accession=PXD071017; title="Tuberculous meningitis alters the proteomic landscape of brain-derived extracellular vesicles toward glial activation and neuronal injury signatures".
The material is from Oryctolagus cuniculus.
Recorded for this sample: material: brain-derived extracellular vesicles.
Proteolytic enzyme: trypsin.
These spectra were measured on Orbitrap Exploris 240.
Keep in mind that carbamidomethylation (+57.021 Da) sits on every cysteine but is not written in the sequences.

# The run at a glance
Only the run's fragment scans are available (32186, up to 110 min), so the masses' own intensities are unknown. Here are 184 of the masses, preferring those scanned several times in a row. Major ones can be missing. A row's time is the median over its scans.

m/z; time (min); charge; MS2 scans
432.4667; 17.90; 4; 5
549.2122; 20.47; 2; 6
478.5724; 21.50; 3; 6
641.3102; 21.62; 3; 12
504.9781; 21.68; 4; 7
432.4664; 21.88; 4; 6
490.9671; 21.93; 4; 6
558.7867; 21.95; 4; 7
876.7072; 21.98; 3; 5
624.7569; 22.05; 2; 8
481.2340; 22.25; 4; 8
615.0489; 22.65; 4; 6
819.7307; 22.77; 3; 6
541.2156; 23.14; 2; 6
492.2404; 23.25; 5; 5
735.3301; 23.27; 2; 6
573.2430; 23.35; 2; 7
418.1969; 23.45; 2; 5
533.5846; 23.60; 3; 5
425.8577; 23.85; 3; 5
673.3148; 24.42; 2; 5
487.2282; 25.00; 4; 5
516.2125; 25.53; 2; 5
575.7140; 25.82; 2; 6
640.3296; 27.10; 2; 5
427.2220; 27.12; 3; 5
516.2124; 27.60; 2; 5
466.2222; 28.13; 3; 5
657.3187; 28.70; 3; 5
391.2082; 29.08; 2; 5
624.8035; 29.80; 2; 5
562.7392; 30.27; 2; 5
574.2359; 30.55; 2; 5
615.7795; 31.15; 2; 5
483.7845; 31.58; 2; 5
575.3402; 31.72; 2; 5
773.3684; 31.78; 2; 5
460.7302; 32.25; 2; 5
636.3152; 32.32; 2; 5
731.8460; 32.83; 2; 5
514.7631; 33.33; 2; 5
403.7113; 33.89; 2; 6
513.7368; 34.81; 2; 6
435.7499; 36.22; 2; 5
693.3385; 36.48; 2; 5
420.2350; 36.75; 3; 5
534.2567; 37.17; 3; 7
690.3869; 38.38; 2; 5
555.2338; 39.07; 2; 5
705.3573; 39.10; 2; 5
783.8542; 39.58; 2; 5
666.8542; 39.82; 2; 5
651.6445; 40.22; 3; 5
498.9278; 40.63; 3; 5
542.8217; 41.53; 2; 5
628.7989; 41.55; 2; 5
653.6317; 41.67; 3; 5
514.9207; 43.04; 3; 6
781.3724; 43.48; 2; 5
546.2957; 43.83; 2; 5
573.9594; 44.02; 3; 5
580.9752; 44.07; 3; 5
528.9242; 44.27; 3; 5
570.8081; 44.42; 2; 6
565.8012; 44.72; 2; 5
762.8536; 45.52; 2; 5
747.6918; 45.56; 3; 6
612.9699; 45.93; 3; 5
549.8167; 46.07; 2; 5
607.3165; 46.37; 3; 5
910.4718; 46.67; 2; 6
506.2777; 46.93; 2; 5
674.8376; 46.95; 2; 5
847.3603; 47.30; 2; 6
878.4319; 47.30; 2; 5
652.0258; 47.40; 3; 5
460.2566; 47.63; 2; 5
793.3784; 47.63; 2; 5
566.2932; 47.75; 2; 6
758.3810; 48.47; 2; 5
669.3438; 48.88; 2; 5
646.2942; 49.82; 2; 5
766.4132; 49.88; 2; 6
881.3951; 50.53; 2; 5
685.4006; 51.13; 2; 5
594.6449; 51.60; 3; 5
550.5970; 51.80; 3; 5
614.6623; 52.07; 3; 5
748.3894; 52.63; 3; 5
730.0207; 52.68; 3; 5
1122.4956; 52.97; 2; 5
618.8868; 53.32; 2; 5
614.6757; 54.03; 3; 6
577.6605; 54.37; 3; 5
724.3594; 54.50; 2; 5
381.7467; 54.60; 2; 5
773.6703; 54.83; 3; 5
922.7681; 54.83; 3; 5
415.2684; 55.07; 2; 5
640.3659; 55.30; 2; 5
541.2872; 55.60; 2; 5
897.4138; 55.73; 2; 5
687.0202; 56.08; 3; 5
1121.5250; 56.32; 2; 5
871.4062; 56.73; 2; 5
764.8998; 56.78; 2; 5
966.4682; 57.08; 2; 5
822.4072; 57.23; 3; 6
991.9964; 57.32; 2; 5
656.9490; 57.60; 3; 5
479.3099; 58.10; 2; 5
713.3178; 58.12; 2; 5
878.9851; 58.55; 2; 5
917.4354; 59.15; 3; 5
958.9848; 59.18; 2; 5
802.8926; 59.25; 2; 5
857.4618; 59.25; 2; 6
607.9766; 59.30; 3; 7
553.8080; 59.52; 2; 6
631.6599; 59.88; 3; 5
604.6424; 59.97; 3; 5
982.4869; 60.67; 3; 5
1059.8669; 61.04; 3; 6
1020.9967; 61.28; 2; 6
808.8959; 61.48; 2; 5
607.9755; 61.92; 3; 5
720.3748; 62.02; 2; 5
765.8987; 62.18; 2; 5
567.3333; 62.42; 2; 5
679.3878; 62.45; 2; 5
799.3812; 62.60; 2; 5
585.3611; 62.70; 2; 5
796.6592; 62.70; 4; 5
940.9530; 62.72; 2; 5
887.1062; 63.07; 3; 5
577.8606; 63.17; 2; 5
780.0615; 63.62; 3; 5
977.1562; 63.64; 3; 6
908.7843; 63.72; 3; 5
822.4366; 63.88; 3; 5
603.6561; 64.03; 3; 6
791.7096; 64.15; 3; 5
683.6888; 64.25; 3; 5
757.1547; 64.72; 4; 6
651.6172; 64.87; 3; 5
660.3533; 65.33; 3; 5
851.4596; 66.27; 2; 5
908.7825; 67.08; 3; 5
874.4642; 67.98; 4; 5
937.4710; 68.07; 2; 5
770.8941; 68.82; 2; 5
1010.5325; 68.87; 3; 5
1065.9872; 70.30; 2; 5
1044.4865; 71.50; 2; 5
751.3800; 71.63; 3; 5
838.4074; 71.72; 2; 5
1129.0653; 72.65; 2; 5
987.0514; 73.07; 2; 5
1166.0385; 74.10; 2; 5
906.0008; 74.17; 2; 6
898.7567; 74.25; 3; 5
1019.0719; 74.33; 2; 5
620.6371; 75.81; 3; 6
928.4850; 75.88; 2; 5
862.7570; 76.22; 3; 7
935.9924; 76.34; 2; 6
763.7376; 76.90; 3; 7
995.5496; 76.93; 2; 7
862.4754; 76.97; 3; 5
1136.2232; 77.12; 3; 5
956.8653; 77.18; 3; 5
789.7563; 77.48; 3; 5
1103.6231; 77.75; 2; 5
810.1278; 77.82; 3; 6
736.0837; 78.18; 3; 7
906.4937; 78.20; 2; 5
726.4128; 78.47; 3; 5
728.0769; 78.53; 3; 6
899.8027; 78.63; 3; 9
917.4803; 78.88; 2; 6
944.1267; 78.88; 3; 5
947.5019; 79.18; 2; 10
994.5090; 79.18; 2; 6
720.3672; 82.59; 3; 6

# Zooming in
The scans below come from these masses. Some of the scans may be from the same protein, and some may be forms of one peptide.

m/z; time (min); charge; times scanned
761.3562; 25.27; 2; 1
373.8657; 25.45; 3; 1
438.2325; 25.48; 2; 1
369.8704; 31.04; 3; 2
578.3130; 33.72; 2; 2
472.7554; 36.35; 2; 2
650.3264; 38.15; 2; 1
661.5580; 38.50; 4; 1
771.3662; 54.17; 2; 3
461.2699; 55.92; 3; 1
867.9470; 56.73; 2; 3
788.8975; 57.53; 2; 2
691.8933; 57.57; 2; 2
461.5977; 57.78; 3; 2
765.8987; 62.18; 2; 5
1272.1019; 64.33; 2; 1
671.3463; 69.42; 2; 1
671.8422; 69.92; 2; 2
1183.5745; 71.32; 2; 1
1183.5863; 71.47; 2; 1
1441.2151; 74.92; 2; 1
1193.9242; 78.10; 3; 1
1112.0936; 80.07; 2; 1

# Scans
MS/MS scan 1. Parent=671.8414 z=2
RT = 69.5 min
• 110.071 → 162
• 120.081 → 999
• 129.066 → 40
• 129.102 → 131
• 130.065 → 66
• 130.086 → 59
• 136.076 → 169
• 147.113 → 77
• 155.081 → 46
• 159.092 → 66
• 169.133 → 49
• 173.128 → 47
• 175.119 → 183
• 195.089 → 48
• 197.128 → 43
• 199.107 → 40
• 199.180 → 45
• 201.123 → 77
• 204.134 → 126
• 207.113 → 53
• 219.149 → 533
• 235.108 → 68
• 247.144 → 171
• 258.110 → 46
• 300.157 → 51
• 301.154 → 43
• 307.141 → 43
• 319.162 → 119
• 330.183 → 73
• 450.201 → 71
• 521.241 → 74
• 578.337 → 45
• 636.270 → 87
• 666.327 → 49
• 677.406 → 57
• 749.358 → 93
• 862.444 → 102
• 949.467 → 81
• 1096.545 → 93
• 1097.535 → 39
Labelled peaks: y_1 +K = 147.11, y_2 +G = 204.13, y_3 +N[Deamidated] = 319.16, y_4 +M = 450.20, y_5 +A = 521.24, y_6 +D = 636.27, y_7 +L = 749.36, y_8 +L = 862.44, y_9 +S = 949.47, y_10 +F = 1096.55, b_2 +FV = 247.14, y_1-H2O = 129.10, y_1-NH3 = 130.09, y_3-H2O = 301.15, a_2 = 219.15, int. SL-CO = 173.13, int. SL = 201.12, int. FS-CO = 207.11, int. FS = 235.11, int. LDA = 300.16, immonium F = 120.08
Best candidate: FVFSLLDAMN[Deamidated]GK, probability 0.99

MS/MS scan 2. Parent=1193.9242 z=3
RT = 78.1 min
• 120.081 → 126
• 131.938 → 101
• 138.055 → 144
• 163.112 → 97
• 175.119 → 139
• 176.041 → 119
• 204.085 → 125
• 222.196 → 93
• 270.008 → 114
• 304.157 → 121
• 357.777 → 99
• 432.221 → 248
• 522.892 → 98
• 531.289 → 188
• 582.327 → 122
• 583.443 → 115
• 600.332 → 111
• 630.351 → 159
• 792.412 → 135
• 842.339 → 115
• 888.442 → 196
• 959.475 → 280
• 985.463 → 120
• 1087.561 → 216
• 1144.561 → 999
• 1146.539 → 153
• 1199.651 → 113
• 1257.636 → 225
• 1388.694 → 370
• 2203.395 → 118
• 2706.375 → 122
Labelled peaks: y_1 +R = 175.12, y_2 +E = 304.16, y_3 +Q = 432.22, y_4 +V = 531.29, y_5 +V = 630.35, y_7 +EE = 888.44, y_8 +A = 959.48, y_10 +GQ = 1144.56, y_11 +L = 1257.64, y_12 +M = 1388.69, b_7 = 600.33, b_13 = 1199.65, b_7-H2O = 582.33, immonium F = 120.08
Best candidate: ASGASILSTLANLEGEETFEAVMLGQAEEVVQER at M+1, probability 0.70 or ASGASILSTLAN[Deamidated]LEGEETFEAVMLGQAEEVVQER, probability 0.15
The 1 Da shift has two readings: isotope or deamidation.

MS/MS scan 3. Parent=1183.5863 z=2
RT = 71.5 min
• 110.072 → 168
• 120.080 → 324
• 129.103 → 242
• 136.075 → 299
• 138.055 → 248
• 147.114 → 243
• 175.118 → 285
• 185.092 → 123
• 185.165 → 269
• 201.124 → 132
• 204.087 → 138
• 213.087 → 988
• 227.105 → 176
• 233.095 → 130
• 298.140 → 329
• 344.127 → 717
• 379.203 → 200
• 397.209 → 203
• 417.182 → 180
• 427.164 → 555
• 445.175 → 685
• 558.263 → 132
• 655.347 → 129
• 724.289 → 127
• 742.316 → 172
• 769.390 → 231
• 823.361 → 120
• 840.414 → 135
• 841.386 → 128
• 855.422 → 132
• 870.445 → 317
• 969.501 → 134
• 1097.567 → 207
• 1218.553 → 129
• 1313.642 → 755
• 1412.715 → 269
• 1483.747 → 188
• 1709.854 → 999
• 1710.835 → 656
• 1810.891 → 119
Labelled peaks: y_1 +K = 147.11, y_3 +TM = 379.20, y_5 +YL = 655.35, y_6 +N = 769.39, y_7 +T = 870.45, y_8 +V = 969.50, y_9 +Q = 1097.57, y_11 +SE = 1313.64, y_12 +V = 1412.72, y_13 +A = 1483.75, y_15 +PE = 1709.85, y_15++ = 855.42, y_16 +T = 1810.89, y_1-H2O = 129.10, a_2 = 185.17, int. PEA = 298.14, int. PDM = 344.13, int. PEAV = 397.21, int. PDMT = 445.18, immonium Y = 136.08
Best candidate: LVPDMTPEAVSEQVTNYLTMK, probability 0.99

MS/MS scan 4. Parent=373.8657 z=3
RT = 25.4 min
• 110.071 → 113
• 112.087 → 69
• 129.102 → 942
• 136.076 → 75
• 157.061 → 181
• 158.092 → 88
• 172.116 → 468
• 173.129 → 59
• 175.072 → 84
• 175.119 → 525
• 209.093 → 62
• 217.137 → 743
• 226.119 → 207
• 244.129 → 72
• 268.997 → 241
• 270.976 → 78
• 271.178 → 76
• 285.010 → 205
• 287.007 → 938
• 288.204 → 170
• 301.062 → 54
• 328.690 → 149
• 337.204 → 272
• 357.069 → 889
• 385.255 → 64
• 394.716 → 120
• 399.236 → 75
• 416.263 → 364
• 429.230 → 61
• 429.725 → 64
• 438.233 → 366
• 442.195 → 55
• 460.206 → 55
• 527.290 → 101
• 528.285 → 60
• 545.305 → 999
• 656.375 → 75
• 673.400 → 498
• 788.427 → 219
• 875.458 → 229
Labelled peaks: y_1 +R = 175.12, y_2 +L = 288.20, y_3 +Q = 416.26, y_4 +E = 545.31, y_5 +K = 673.40, y_5++ = 337.20, y_6 +D = 788.43, y_6++ = 394.72, y_7 +S = 875.46, y_7++ = 438.23, y_1-NH3 = 158.09, y_2-NH3 = 271.18, y_3-NH3 = 399.24, y_4-H2O = 527.29, y_5-NH3 = 656.38, y_5-NH3++ = 328.69, y_7-H2O++ = 429.23, a_2 = 217.14, int. DK = 244.13, int. SDKE = 460.21, immonium R-NH3 = 112.09
Best candidate: MLSDKEQLR, probability 0.99

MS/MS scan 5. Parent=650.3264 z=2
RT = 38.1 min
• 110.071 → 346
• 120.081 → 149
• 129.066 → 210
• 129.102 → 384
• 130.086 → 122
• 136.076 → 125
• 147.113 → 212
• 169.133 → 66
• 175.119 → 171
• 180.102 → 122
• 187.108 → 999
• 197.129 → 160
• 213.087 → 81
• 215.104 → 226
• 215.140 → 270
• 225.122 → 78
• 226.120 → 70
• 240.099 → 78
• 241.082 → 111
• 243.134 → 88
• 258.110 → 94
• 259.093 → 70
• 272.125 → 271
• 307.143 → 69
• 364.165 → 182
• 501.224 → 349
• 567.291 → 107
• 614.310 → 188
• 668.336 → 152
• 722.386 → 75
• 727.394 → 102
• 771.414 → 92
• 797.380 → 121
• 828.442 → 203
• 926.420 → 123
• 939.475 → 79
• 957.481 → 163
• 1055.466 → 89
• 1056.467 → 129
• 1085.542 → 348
Labelled peaks: y_1 +K = 147.11, y_2 +C = 307.14, y_3 +G = 364.17, y_4 +H = 501.22, y_5 +L = 614.31, y_6 +L = 727.39, y_7 +T = 828.44, y_8 +E = 957.48, y_10 +GA = 1085.54, b_2 +DV = 215.10, b_3 +G = 272.13, y_1-H2O = 129.10, y_1-NH3 = 130.09, y_8-H2O = 939.48, a_2 = 187.11, int. GA = 129.07, int. TL-H2O = 197.13, int. TL = 215.14, int. GAE-H2O = 240.10, int. GAE = 258.11, immonium H = 110.07
Best candidate: DVGAETLLHGCK, probability 0.90
Probably co-isolated: ELEEETSAFSR, charge 2, m/z 649.30; its peaks: y_1 = 175.12, b_2 = 243.13, y_5 = 567.29, y_6 = 668.34, y_7 = 797.38, y_8 = 926.42, y_9 = 1055.47

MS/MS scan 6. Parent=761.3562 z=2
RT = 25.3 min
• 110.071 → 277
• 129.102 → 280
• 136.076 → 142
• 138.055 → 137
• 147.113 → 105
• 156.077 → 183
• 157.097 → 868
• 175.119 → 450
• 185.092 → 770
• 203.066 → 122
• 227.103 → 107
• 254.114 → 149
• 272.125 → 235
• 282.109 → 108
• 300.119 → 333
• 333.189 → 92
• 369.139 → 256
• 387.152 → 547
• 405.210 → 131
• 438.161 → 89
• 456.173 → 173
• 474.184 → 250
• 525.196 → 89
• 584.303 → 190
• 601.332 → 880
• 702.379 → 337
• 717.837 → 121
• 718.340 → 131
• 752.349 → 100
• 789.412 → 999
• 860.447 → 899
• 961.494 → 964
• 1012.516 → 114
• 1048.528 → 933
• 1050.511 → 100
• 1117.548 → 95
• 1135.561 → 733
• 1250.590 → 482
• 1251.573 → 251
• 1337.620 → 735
Labelled peaks: y_1 +R = 175.12, y_3 +TE = 405.21, y_5 +PV = 601.33, y_6 +T = 702.38, y_7 +S = 789.41, y_8 +A = 860.45, y_9 +T = 961.49, y_10 +S = 1048.53, y_11 +S = 1135.56, y_12 +D = 1250.59, y_13 +S = 1337.62, y_14++ +P = 717.84, b_2 +SP = 185.09, b_3 +S = 272.13, b_4 +D = 387.15, b_5 +S = 474.18, y_5-NH3 = 584.30, y_11-H2O = 1117.55, b_3-H2O = 254.11, b_4-H2O = 369.14, b_5-H2O = 456.17, a_2 = 157.10, precursor-H2O++ = 752.35, int. SD = 203.07, int. PSD-H2O = 282.11, int. PSD = 300.12, y_14++ isotope = 718.34
Best candidate: SPSDSSTASTPVTER, probability 0.99

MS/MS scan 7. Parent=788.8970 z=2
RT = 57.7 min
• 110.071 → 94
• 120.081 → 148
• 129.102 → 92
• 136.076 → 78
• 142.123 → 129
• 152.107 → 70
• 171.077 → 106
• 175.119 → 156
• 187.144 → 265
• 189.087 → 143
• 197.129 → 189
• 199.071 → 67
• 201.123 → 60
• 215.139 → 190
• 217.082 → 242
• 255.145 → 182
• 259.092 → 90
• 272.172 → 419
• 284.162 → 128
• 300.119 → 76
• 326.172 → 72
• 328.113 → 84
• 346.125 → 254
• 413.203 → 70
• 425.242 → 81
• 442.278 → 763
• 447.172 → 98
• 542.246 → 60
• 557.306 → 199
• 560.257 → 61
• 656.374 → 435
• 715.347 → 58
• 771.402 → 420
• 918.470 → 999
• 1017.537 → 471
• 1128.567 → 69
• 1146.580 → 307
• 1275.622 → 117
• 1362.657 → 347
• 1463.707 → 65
Labelled peaks: y_1 +R = 175.12, y_2 +P = 272.17, y_4 +GI = 442.28, y_5 +D = 557.31, y_6 +V = 656.37, y_7 +D = 771.40, y_8 +F = 918.47, y_9 +V = 1017.54, y_10 +E = 1146.58, y_11 +E = 1275.62, y_12 +S = 1362.66, y_13 +T = 1463.71, b_2 +LT = 215.14, b_5 +SEE = 560.26, y_2-NH3 = 255.15, y_10-H2O = 1128.57, b_2-H2O = 197.13, b_3-H2O = 284.16, b_4-H2O = 413.20, b_5-H2O = 542.25, a_2 = 187.14, int. TS-H2O = 171.08, int. TS = 189.09, int. SE-H2O = 199.07, int. SE = 217.08, int. EE = 259.09, int. SEE-H2O = 328.11, int. SEE = 346.13, int. TSEE = 447.17, immonium F = 120.08
Best candidate: LTSEEVFDVDGIPR, probability 0.99

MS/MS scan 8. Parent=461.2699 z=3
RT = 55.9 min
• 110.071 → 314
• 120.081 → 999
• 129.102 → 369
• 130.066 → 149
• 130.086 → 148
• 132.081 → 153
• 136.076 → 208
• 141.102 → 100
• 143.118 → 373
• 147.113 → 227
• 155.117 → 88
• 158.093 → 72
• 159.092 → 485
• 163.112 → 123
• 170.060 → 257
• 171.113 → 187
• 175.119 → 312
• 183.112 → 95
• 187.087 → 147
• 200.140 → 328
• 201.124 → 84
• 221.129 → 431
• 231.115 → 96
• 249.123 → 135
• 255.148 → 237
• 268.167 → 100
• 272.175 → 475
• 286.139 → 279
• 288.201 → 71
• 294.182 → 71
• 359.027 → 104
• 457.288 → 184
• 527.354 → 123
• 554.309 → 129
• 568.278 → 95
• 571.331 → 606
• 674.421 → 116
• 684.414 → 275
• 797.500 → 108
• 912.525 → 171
Labelled peaks: y_1 +R = 175.12, y_2 +P = 272.18, y_4 +GK = 457.29, y_5 +N = 571.33, y_6 +I = 684.41, y_7 +L = 797.50, y_8 +D = 912.53, y_1-NH3 = 158.09, y_2-NH3 = 255.15, y_5-NH3 = 554.31, int. GLD = 286.14, immonium W = 159.09
Best candidate: WIGLDLINGKPR, probability 0.99

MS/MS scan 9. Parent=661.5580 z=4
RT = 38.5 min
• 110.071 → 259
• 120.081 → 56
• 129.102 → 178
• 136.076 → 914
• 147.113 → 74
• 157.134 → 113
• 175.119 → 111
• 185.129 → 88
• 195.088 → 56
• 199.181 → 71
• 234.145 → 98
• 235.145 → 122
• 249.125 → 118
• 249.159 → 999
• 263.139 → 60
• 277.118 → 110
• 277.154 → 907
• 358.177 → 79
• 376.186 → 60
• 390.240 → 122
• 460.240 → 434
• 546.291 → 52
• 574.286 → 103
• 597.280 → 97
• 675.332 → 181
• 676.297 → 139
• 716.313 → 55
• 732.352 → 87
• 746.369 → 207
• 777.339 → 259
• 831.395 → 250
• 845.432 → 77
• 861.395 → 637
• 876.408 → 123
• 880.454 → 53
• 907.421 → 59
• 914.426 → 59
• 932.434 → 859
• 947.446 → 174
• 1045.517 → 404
Labelled peaks: y_1 +R = 175.12, y_5 = 597.28, y_7 +PH = 831.40, y_12++ = 716.31, y_15++ +PWV = 907.42, b_2 +VY = 263.14, a_2 = 235.15, immonium H = 110.07, immonium F = 120.08, immonium Y = 136.08
Best candidate: VYMGHGGKPWVSDFNHPHYMAGR, probability 0.90

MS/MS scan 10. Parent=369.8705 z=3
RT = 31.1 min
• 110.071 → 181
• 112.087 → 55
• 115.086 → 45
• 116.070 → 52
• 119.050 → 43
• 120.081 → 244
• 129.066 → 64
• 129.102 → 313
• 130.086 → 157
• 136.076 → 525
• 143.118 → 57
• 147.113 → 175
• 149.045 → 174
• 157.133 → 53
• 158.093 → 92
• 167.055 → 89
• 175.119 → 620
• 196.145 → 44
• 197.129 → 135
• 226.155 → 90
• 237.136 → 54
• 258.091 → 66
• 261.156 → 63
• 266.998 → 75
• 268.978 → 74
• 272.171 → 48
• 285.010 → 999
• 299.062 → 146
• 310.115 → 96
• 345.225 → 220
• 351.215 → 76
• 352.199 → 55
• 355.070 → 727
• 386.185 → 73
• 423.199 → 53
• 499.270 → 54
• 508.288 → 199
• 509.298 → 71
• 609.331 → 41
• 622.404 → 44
Labelled peaks: y_1 +R = 175.12, y_3 +GL = 345.23, y_4 +Y = 508.29, y_5 +T = 609.33, b_2 +KP = 226.16, b_3 +C = 386.19, b_4 +I = 499.27, y_1-NH3 = 158.09, immonium R-NH3 = 112.09, immonium Y = 136.08
Best candidate: KPCITYGLR, probability 0.99

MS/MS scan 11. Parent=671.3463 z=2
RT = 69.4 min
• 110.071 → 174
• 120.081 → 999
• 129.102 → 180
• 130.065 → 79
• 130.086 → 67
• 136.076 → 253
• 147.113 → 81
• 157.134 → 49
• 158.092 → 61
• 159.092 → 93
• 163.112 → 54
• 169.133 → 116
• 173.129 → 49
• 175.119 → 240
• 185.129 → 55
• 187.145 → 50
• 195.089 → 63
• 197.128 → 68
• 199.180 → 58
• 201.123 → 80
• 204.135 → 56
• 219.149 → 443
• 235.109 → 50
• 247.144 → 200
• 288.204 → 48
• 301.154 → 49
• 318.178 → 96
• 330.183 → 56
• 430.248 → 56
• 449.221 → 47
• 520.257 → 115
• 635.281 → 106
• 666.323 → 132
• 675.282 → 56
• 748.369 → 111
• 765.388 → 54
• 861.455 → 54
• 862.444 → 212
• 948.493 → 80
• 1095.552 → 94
Relative to scan 1, the neutral mass is about 0.99 Da lighter. The peaks in common include scan 1's b_2, y_1 and y_2. Moved by the same mass: scan 1's y_3 to 318.18, y_4 to 449.22, y_5 to 520.26, y_6 to 635.28, y_7 to 748.37.
Labelled peaks: y_1 +K = 147.11, y_2 +G = 204.14, y_3 +N = 318.18, y_4 +M = 449.22, y_5 +A = 520.26, y_6 +D = 635.28, y_7 +L = 748.37, y_8 +L = 861.46, y_9 +S = 948.49, y_10 +F = 1095.55, b_2 +FV = 247.14, y_1-H2O = 129.10, y_1-NH3 = 130.09, y_3-NH3 = 301.15, a_2 = 219.15, int. SL-CO = 173.13, int. SL = 201.12, int. FS = 235.11, immonium F = 120.08
Best candidate: FVFSLLDAMNGK, probability 0.99

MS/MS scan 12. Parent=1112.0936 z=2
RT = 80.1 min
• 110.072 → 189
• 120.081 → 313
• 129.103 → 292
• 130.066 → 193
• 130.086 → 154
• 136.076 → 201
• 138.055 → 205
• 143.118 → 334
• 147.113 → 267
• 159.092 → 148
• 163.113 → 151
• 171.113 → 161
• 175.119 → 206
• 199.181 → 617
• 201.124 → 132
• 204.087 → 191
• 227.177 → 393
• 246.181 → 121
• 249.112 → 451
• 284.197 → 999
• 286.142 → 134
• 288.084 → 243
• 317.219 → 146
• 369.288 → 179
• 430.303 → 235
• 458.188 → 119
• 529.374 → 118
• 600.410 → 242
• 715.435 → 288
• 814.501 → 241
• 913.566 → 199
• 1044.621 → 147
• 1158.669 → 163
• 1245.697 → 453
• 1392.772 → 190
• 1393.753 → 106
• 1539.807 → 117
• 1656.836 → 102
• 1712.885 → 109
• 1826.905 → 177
Labelled peaks: y_1 +K = 147.11, y_2 +V = 246.18, y_3 +A = 317.22, y_4 +L = 430.30, y_5 +V = 529.37, y_6 +A = 600.41, y_7 +D = 715.44, y_8 +V = 814.50, y_9 +V = 913.57, y_10 +M = 1044.62, y_11 +N = 1158.67, y_12 +S = 1245.70, y_13 +F = 1392.77, y_14 +F = 1539.81, y_17 +N[Deamidated]GD = 1826.91, b_2 +II = 227.18, b_3 +G = 284.20, y_1-H2O = 129.10, y_1-NH3 = 130.09, a_2 = 199.18, int. IG-CO = 143.12, int. IG = 171.11, int. GIN[Deamidated] = 286.14, int. N[Deamidated]GD = 288.08, immonium F = 120.08
Best candidate: IIGIN[Deamidated]GDFFSNMVVDAVLAVK, probability 0.90

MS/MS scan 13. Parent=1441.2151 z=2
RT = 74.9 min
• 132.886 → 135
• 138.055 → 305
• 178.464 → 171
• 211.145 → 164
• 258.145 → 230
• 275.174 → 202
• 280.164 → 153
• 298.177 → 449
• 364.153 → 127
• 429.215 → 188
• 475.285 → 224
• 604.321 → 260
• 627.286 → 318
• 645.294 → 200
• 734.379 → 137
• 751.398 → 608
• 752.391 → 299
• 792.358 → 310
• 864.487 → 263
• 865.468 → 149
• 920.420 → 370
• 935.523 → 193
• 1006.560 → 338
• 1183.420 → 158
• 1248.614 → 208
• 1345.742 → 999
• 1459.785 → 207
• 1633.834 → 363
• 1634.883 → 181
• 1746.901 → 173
Labelled peaks: y_2 +QK = 275.17, y_4 +SI = 475.29, y_5 +E = 604.32, y_6 +F = 751.40, y_7 +I = 864.49, y_8 +A = 935.52, y_9 +A = 1006.56, y_12 +PEL = 1345.74, y_13 +N = 1459.79, y_15 +SS = 1633.83, y_16 +I = 1746.90, b_3 +SPL = 298.18, b_4 +M = 429.22, b_6 +SE = 645.29, b_7 +F = 792.36, b_8 +Q = 920.42, b_11 +SQI = 1248.61, y_2-NH3 = 258.15, y_6-NH3 = 734.38, y_16-NH3++ = 865.47, b_3-H2O = 280.16, b_6-H2O = 627.29, int. PL = 211.15, int. SEF = 364.15
Best candidate: SPLMSEFQSQISSNPELAAIFESIQK, probability 0.99

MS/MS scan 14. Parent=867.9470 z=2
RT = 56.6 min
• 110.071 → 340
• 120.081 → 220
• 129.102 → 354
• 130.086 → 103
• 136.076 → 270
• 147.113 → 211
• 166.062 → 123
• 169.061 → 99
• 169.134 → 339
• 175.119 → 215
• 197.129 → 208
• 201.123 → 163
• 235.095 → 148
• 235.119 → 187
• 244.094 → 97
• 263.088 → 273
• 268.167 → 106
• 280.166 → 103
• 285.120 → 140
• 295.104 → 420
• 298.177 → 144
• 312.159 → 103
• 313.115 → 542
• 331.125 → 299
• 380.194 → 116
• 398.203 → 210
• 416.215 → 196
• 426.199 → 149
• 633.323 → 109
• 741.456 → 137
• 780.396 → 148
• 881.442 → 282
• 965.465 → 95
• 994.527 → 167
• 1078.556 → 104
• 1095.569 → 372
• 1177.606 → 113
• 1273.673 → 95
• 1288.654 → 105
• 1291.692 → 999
Labelled peaks: y_1 +K = 147.11, y_6 = 633.32, y_7 +F = 780.40, y_8 +T = 881.44, y_9 +L = 994.53, y_10 +T = 1095.57, y_12 +PV = 1291.69, b_3 +EGG = 244.09, b_4 +S = 331.13, y_1-H2O = 129.10, y_1-NH3 = 130.09, y_10-NH3 = 1078.56, y_11-NH3 = 1177.61, y_12-H2O = 1273.67, b_2-H2O = 169.06, b_4-H2O = 313.12, b_5-H2O = 426.20, int. PV-CO = 169.13, int. PV = 197.13, int. SI = 201.12, int. SIP-H2O = 280.17, int. SIP = 298.18, immonium F = 120.08
Best candidate: EGGSIPVTLTFQEATGK, probability 0.99

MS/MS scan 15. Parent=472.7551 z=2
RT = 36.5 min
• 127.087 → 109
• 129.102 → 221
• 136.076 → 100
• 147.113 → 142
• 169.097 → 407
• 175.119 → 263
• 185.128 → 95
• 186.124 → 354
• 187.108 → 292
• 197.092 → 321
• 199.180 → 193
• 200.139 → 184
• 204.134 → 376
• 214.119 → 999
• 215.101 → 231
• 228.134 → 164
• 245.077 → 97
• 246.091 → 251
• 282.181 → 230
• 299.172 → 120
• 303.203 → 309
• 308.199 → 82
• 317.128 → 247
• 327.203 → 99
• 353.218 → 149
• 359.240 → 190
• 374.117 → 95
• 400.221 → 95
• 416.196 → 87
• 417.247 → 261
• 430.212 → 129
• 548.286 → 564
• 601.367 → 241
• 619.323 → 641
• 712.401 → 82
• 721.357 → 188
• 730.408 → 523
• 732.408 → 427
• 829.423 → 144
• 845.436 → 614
Labelled peaks: y_1 +R = 175.12, y_3 +AL = 359.24, y_5 +EI = 601.37, y_6 +E = 730.41, y_7 +D = 845.44, b_2 +VD = 215.10, y_6-H2O = 712.40, b_2-H2O = 197.09, a_2 = 187.11, int. DEE = 374.12
Best candidate: VDEEIALR, probability 0.99
Probably co-isolated: VNLAMNVGK, charge 2, m/z 473.26; its peaks: y_1 = 147.11, y_2 = 204.13, b_2 = 214.12, y_3 = 303.20, b_3 = 327.20, y_4 = 417.25, y_5 = 548.29, y_6 = 619.32, y_7 = 732.41

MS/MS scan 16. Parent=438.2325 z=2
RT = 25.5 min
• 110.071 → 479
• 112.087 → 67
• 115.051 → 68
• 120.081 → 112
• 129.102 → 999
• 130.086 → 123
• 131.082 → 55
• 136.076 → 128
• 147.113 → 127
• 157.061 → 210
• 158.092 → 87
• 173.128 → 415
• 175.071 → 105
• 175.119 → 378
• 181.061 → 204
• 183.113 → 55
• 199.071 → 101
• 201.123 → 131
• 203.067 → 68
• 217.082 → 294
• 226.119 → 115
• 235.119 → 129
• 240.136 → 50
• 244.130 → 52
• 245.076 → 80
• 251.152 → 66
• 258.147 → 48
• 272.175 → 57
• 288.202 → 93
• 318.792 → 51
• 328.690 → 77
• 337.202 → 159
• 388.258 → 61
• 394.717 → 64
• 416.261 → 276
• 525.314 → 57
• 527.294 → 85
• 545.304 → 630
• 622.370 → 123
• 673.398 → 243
Relative to scan 4, the neutral mass is about 244.12 Da lighter. Recurring here: scan 4's y_1, y_2, y_3, y_4, y_5, y_5++ and y_6++.
Labelled peaks: y_1 +R = 175.12, y_2 +L = 288.20, y_3 +Q = 416.26, y_4 +E = 545.30, y_5 +K = 673.40, y_5++ = 337.20, y_6++ +D = 394.72, b_2 +SD = 203.07, y_1-NH3 = 158.09, y_4-H2O = 527.29, y_5-NH3++ = 328.69, a_2 = 175.07, immonium R-NH3 = 112.09
Best candidate: SDKEQLR, probability 0.99

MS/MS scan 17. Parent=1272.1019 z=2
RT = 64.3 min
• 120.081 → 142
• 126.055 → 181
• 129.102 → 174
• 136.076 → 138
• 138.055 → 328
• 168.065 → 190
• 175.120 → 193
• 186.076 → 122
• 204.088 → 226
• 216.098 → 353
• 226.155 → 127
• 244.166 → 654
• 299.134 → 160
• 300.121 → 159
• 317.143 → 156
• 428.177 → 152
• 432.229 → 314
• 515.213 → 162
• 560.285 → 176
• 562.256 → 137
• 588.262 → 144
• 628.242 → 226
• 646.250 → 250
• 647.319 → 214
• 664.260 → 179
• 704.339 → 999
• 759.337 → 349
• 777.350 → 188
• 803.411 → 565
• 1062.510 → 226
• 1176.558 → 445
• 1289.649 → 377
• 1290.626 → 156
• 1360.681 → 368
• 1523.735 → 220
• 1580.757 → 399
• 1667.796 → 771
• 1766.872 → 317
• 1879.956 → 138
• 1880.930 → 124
Labelled peaks: y_2 +PK = 244.17, y_4 +GM = 432.23, y_5 +Q = 560.29, y_6 +S = 647.32, y_7 +G = 704.34, y_8 +V = 803.41, y_10 +CV = 1062.51, y_11 +N = 1176.56, y_12 +L = 1289.65, y_13 +A = 1360.68, y_14 +Y = 1523.74, y_15 +G = 1580.76, y_16 +S = 1667.80, y_17 +V = 1766.87, y_18 +L = 1879.96, b_2 +SQ = 216.10, b_3 +T = 317.14, b_6 +ESM = 664.26, b_7 +L = 777.35, y_1-H2O = 129.10, y_2-H2O = 226.16, b_3-H2O = 299.13, b_3-NH3 = 300.12, b_4-H2O = 428.18, b_5-H2O = 515.21, b_6-H2O = 646.25, b_7-H2O = 759.34, immonium Y = 136.08
Best candidate: SQTESMLVSGYALNCVVGSQGMPK, probability 0.99

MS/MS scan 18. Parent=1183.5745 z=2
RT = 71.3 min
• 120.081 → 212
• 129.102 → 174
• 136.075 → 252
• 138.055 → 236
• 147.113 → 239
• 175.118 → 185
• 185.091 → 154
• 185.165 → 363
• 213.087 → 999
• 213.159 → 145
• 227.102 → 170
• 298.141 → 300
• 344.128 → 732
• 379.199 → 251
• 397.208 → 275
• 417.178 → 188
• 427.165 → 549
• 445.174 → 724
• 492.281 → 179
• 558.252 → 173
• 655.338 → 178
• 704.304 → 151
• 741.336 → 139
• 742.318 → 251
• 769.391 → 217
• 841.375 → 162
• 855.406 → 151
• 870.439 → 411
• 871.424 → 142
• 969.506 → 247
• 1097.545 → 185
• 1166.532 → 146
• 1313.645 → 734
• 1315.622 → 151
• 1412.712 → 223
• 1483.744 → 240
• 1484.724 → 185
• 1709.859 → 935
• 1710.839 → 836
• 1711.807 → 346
The same precursor as scan 3 and at about the same time. Recurring here: that scan's y_6, y_7, y_8, y_9, y_11, y_12, y_13 and y_15.
Labelled peaks: y_1 +K = 147.11, y_3 +TM = 379.20, y_4 +L = 492.28, y_5 +Y = 655.34, y_6 +N = 769.39, y_7 +T = 870.44, y_8 +V = 969.51, y_9 +Q = 1097.55, y_11 +SE = 1313.65, y_12 +V = 1412.71, y_13 +A = 1483.74, y_15 +PE = 1709.86, b_2 +LV = 213.16, b_16 = 1711.81, y_1-H2O = 129.10, a_2 = 185.17, int. PD-CO = 185.09, int. PD = 213.09, int. PE = 227.10, int. PEA = 298.14, int. PDM = 344.13, int. PEAV = 397.21, int. PDMT = 445.17, immonium Y = 136.08
Best candidate: LVPDMTPEAVSEQVTNYLTMK, probability 0.90

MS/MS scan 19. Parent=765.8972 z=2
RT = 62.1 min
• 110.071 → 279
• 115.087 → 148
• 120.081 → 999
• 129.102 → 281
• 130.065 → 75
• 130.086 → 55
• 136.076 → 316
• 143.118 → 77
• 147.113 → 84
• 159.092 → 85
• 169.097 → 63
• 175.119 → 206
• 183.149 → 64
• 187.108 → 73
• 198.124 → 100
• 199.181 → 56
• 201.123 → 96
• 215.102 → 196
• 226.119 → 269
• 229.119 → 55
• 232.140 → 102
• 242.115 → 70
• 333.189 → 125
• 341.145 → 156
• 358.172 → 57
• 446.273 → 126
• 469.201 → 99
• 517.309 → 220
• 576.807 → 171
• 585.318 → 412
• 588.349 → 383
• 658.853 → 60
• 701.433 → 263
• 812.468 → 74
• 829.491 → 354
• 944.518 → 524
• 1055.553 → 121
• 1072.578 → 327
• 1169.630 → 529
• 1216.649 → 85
Labelled peaks: y_1 +R = 175.12, y_2 +G = 232.14, y_3 +T = 333.19, y_4 +L = 446.27, y_5 +A = 517.31, y_6 +A = 588.35, y_7 +L = 701.43, y_8 +Q = 829.49, y_9 +D = 944.52, y_10 +Q = 1072.58, y_11 +P = 1169.63, y_11++ = 585.32, y_12++ +F = 658.85, b_2 +VD = 215.10, y_8-NH3 = 812.47, y_10-NH3 = 1055.55, y_11-NH3++ = 576.81, a_2 = 187.11, int. PQ-CO = 198.12, int. PQ = 226.12, int. PQD = 341.15, immonium F = 120.08
Best candidate: VDFPQDQLAALTGR, probability 0.99

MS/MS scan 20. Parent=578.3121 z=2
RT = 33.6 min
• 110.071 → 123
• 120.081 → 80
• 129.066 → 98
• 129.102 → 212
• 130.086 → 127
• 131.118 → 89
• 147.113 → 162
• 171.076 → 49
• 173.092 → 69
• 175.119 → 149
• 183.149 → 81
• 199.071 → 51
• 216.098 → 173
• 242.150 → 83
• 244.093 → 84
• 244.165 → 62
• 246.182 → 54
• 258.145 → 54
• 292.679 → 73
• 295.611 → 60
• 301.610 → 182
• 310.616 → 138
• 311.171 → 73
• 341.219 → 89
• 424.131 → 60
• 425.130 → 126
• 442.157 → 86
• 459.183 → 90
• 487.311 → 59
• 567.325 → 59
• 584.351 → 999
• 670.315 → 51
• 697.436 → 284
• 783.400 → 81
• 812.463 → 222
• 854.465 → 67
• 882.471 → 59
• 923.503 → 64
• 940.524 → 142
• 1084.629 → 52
Labelled peaks: y_1 +R = 175.12, y_5 = 584.35, y_5++ = 292.68, y_6 +I = 697.44, y_7 +D = 812.46, y_8 +Q = 940.52, b_2 +TN = 216.10, b_4 +QD = 459.18, y_5-NH3 = 567.33, y_8-NH3 = 923.50, b_2-NH3 = 199.07, b_4-NH3 = 442.16, int. QD = 244.09, int. PVN = 311.17
Best candidate: TNQDIPVNVR, probability 0.99

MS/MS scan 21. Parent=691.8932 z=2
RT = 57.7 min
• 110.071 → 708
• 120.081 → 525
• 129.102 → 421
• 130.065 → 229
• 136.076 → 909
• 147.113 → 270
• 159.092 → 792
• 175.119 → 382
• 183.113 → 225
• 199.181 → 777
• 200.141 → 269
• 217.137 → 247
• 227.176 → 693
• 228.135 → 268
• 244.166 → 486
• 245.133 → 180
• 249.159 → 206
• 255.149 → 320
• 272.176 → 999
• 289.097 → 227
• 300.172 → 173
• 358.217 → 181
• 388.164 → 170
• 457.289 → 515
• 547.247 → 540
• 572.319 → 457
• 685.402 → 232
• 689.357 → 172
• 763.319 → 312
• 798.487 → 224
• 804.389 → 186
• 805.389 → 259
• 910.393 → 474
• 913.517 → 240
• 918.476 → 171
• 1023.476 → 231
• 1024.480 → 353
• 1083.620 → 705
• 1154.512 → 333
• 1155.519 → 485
Compared with scan 8, the neutral mass is about 0.98 Da heavier. Shared peaks include that scan's y_1, y_2 and y_4. Shifted by that mass: scan 8's y_5 to 572.32, y_6 to 685.40, y_7 to 798.49, y_8 to 913.52.
Labelled peaks: y_1 +R = 175.12, y_2 +P = 272.18, y_4 +GK = 457.29, y_5 +N[Deamidated] = 572.32, y_6 +I = 685.40, y_7 +L = 798.49, y_8 +D = 913.52, y_10 +GL = 1083.62, b_2 +WI = 300.17, y_2-NH3 = 255.15, immonium W = 159.09
Best candidate: WIGLDLIN[Deamidated]GKPR, probability 0.99

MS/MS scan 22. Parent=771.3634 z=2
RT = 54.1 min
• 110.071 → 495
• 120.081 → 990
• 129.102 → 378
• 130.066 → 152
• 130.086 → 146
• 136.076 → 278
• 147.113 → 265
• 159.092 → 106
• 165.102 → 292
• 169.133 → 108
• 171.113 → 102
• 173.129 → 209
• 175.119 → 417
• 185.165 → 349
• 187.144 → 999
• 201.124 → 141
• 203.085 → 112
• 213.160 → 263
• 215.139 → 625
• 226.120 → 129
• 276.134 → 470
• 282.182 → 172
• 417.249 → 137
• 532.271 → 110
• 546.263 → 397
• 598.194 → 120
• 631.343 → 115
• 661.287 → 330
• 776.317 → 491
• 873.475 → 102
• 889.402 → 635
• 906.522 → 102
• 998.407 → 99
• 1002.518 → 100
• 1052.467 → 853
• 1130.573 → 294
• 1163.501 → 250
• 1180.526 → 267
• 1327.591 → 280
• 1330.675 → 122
Labelled peaks: y_1 +R = 175.12, y_4 +NQE = 546.26, y_5 +D = 661.29, y_6 +D = 776.32, y_7 +I = 889.40, y_8 +Y = 1052.47, y_9 +Q = 1180.53, y_10 +F = 1327.59, b_2 +TL = 215.14, y_9-NH3 = 1163.50, a_2 = 187.14, int. FQ = 276.13, immonium F = 120.08, immonium Y = 136.08
Best candidate: TLFQYIDDNQER, probability 0.99

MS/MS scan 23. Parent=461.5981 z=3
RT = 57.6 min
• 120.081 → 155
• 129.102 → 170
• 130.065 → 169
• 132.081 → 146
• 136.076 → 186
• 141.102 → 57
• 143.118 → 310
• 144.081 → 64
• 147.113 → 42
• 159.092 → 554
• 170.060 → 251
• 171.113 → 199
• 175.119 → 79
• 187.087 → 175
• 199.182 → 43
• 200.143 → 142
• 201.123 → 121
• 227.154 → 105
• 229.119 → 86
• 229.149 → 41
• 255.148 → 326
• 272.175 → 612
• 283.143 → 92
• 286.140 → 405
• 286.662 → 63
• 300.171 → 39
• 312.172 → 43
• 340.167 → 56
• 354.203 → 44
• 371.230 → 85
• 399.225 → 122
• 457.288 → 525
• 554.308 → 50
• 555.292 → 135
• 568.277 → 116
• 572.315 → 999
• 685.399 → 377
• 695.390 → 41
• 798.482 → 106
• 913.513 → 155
Same neutral mass as scan 21, at another charge and at about the same time. Shared peaks include that scan's b_2, y_1, y_2, y_4, y_5, y_6, y_7 and y_8.
Labelled peaks: y_1 +R = 175.12, y_2 +P = 272.18, y_4 +GK = 457.29, y_4++ = 229.15, y_5 +N[Deamidated] = 572.32, y_5++ = 286.66, y_6 +I = 685.40, y_7 +L = 798.48, y_8 +D = 913.51, b_2 +WI = 300.17, y_2-NH3 = 255.15, y_5-NH3 = 555.29, int. IG-CO = 143.12, int. IG = 171.11, int. LD-CO = 201.12, int. LD = 229.12, int. GLD = 286.14, int. IGLD = 399.23, immonium W = 159.09
Best candidate: WIGLDLIN[Deamidated]GKPR, probability 0.99

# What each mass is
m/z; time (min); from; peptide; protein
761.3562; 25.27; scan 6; SPSDSSTASTPVTER; Drebrin (Q6Y8G4)
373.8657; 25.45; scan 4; MLSDKEQLR; CAND1
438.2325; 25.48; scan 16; SDKEQLR; CAND1
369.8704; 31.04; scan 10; KPCITYGLR; CNDP2
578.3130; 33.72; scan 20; TNQDIPVNVR; CNDP2
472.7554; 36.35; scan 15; VDEEIALR; Serine/threonine-protein phosphatase (Q8HZM9)
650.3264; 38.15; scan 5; DVGAETLLHGCK; CNDP2
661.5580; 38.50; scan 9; VYMGHGGKPWVSDFNHPHYMAGR; CNDP2
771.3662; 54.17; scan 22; TLFQYIDDNQER; CNDP2
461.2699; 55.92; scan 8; WIGLDLINGKPR; T-complex protein 1 subunit alpha (B2ZDY6)
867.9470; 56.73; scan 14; EGGSIPVTLTFQEATGK; CNDP2
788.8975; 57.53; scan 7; LTSEEVFDVDGIPR; Serine/threonine-protein phosphatase (Q8HZM9)
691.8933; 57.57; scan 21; WIGLDLIN[Deamidated]GKPR; T-complex protein 1 subunit alpha (B2ZDY6)
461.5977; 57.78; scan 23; WIGLDLIN[Deamidated]GKPR; T-complex protein 1 subunit alpha (B2ZDY6)
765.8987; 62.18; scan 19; VDFPQDQLAALTGR; MDH2
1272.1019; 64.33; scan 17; SQTESMLVSGYALNCVVGSQGMPK; T-complex protein 1 subunit alpha (B2ZDY6)
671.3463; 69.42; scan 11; FVFSLLDAMNGK; MDH2
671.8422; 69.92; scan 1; FVFSLLDAMN[Deamidated]GK; MDH2
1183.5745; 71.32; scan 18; LVPDMTPEAVSEQVTNYLTMK; CNDP2
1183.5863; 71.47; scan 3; LVPDMTPEAVSEQVTNYLTMK; CNDP2
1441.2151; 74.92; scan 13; SPLMSEFQSQISSNPELAAIFESIQK; CAND1
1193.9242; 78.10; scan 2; ASGASILSTLANLEGEETFEAVMLGQAEEVVQER at M+1 (uncertain); T-complex protein 1 subunit alpha (B2ZDY6)
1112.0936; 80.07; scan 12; IIGIN[Deamidated]GDFFSNMVVDAVLAVK; T-complex protein 1 subunit alpha (B2ZDY6)

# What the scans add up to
- Scans 1, 11 and 19: 2 peptides of Malate dehydrogenase (MDH2, U3KMH9). These scans cover residues 216-229 and 258-269 of its 384 residues.
- Scans 2, 8, 12, 17, 21 and 23: 4 peptides of T-complex protein 1 subunit alpha (B2ZDY6). These scans cover residues 160-180, 204-227, 322-355 and 485-496 of its 556 residues.
- Scans 3, 5, 9, 10, 14, 18, 20 and 22: 7 peptides of Cytosolic non-specific dipeptidase (CNDP2, G1SKV7). These scans cover residues 6-17, 150-159, 203-211, 290-301, 344-364, 376-398 and 414-430 of its 475 residues.
- Scans 4, 13 and 16: 3 peptides of Cullin associated and neddylation dissociated 1 (CAND1, G1SN14). These scans cover residues 72-80 and 1169-1194 of its 1207 residues.
- Scans 7 and 15: 2 peptides of Serine/threonine-protein phosphatase (Q8HZM9). These scans cover residues 38-51 and 65-72 of its 524 residues.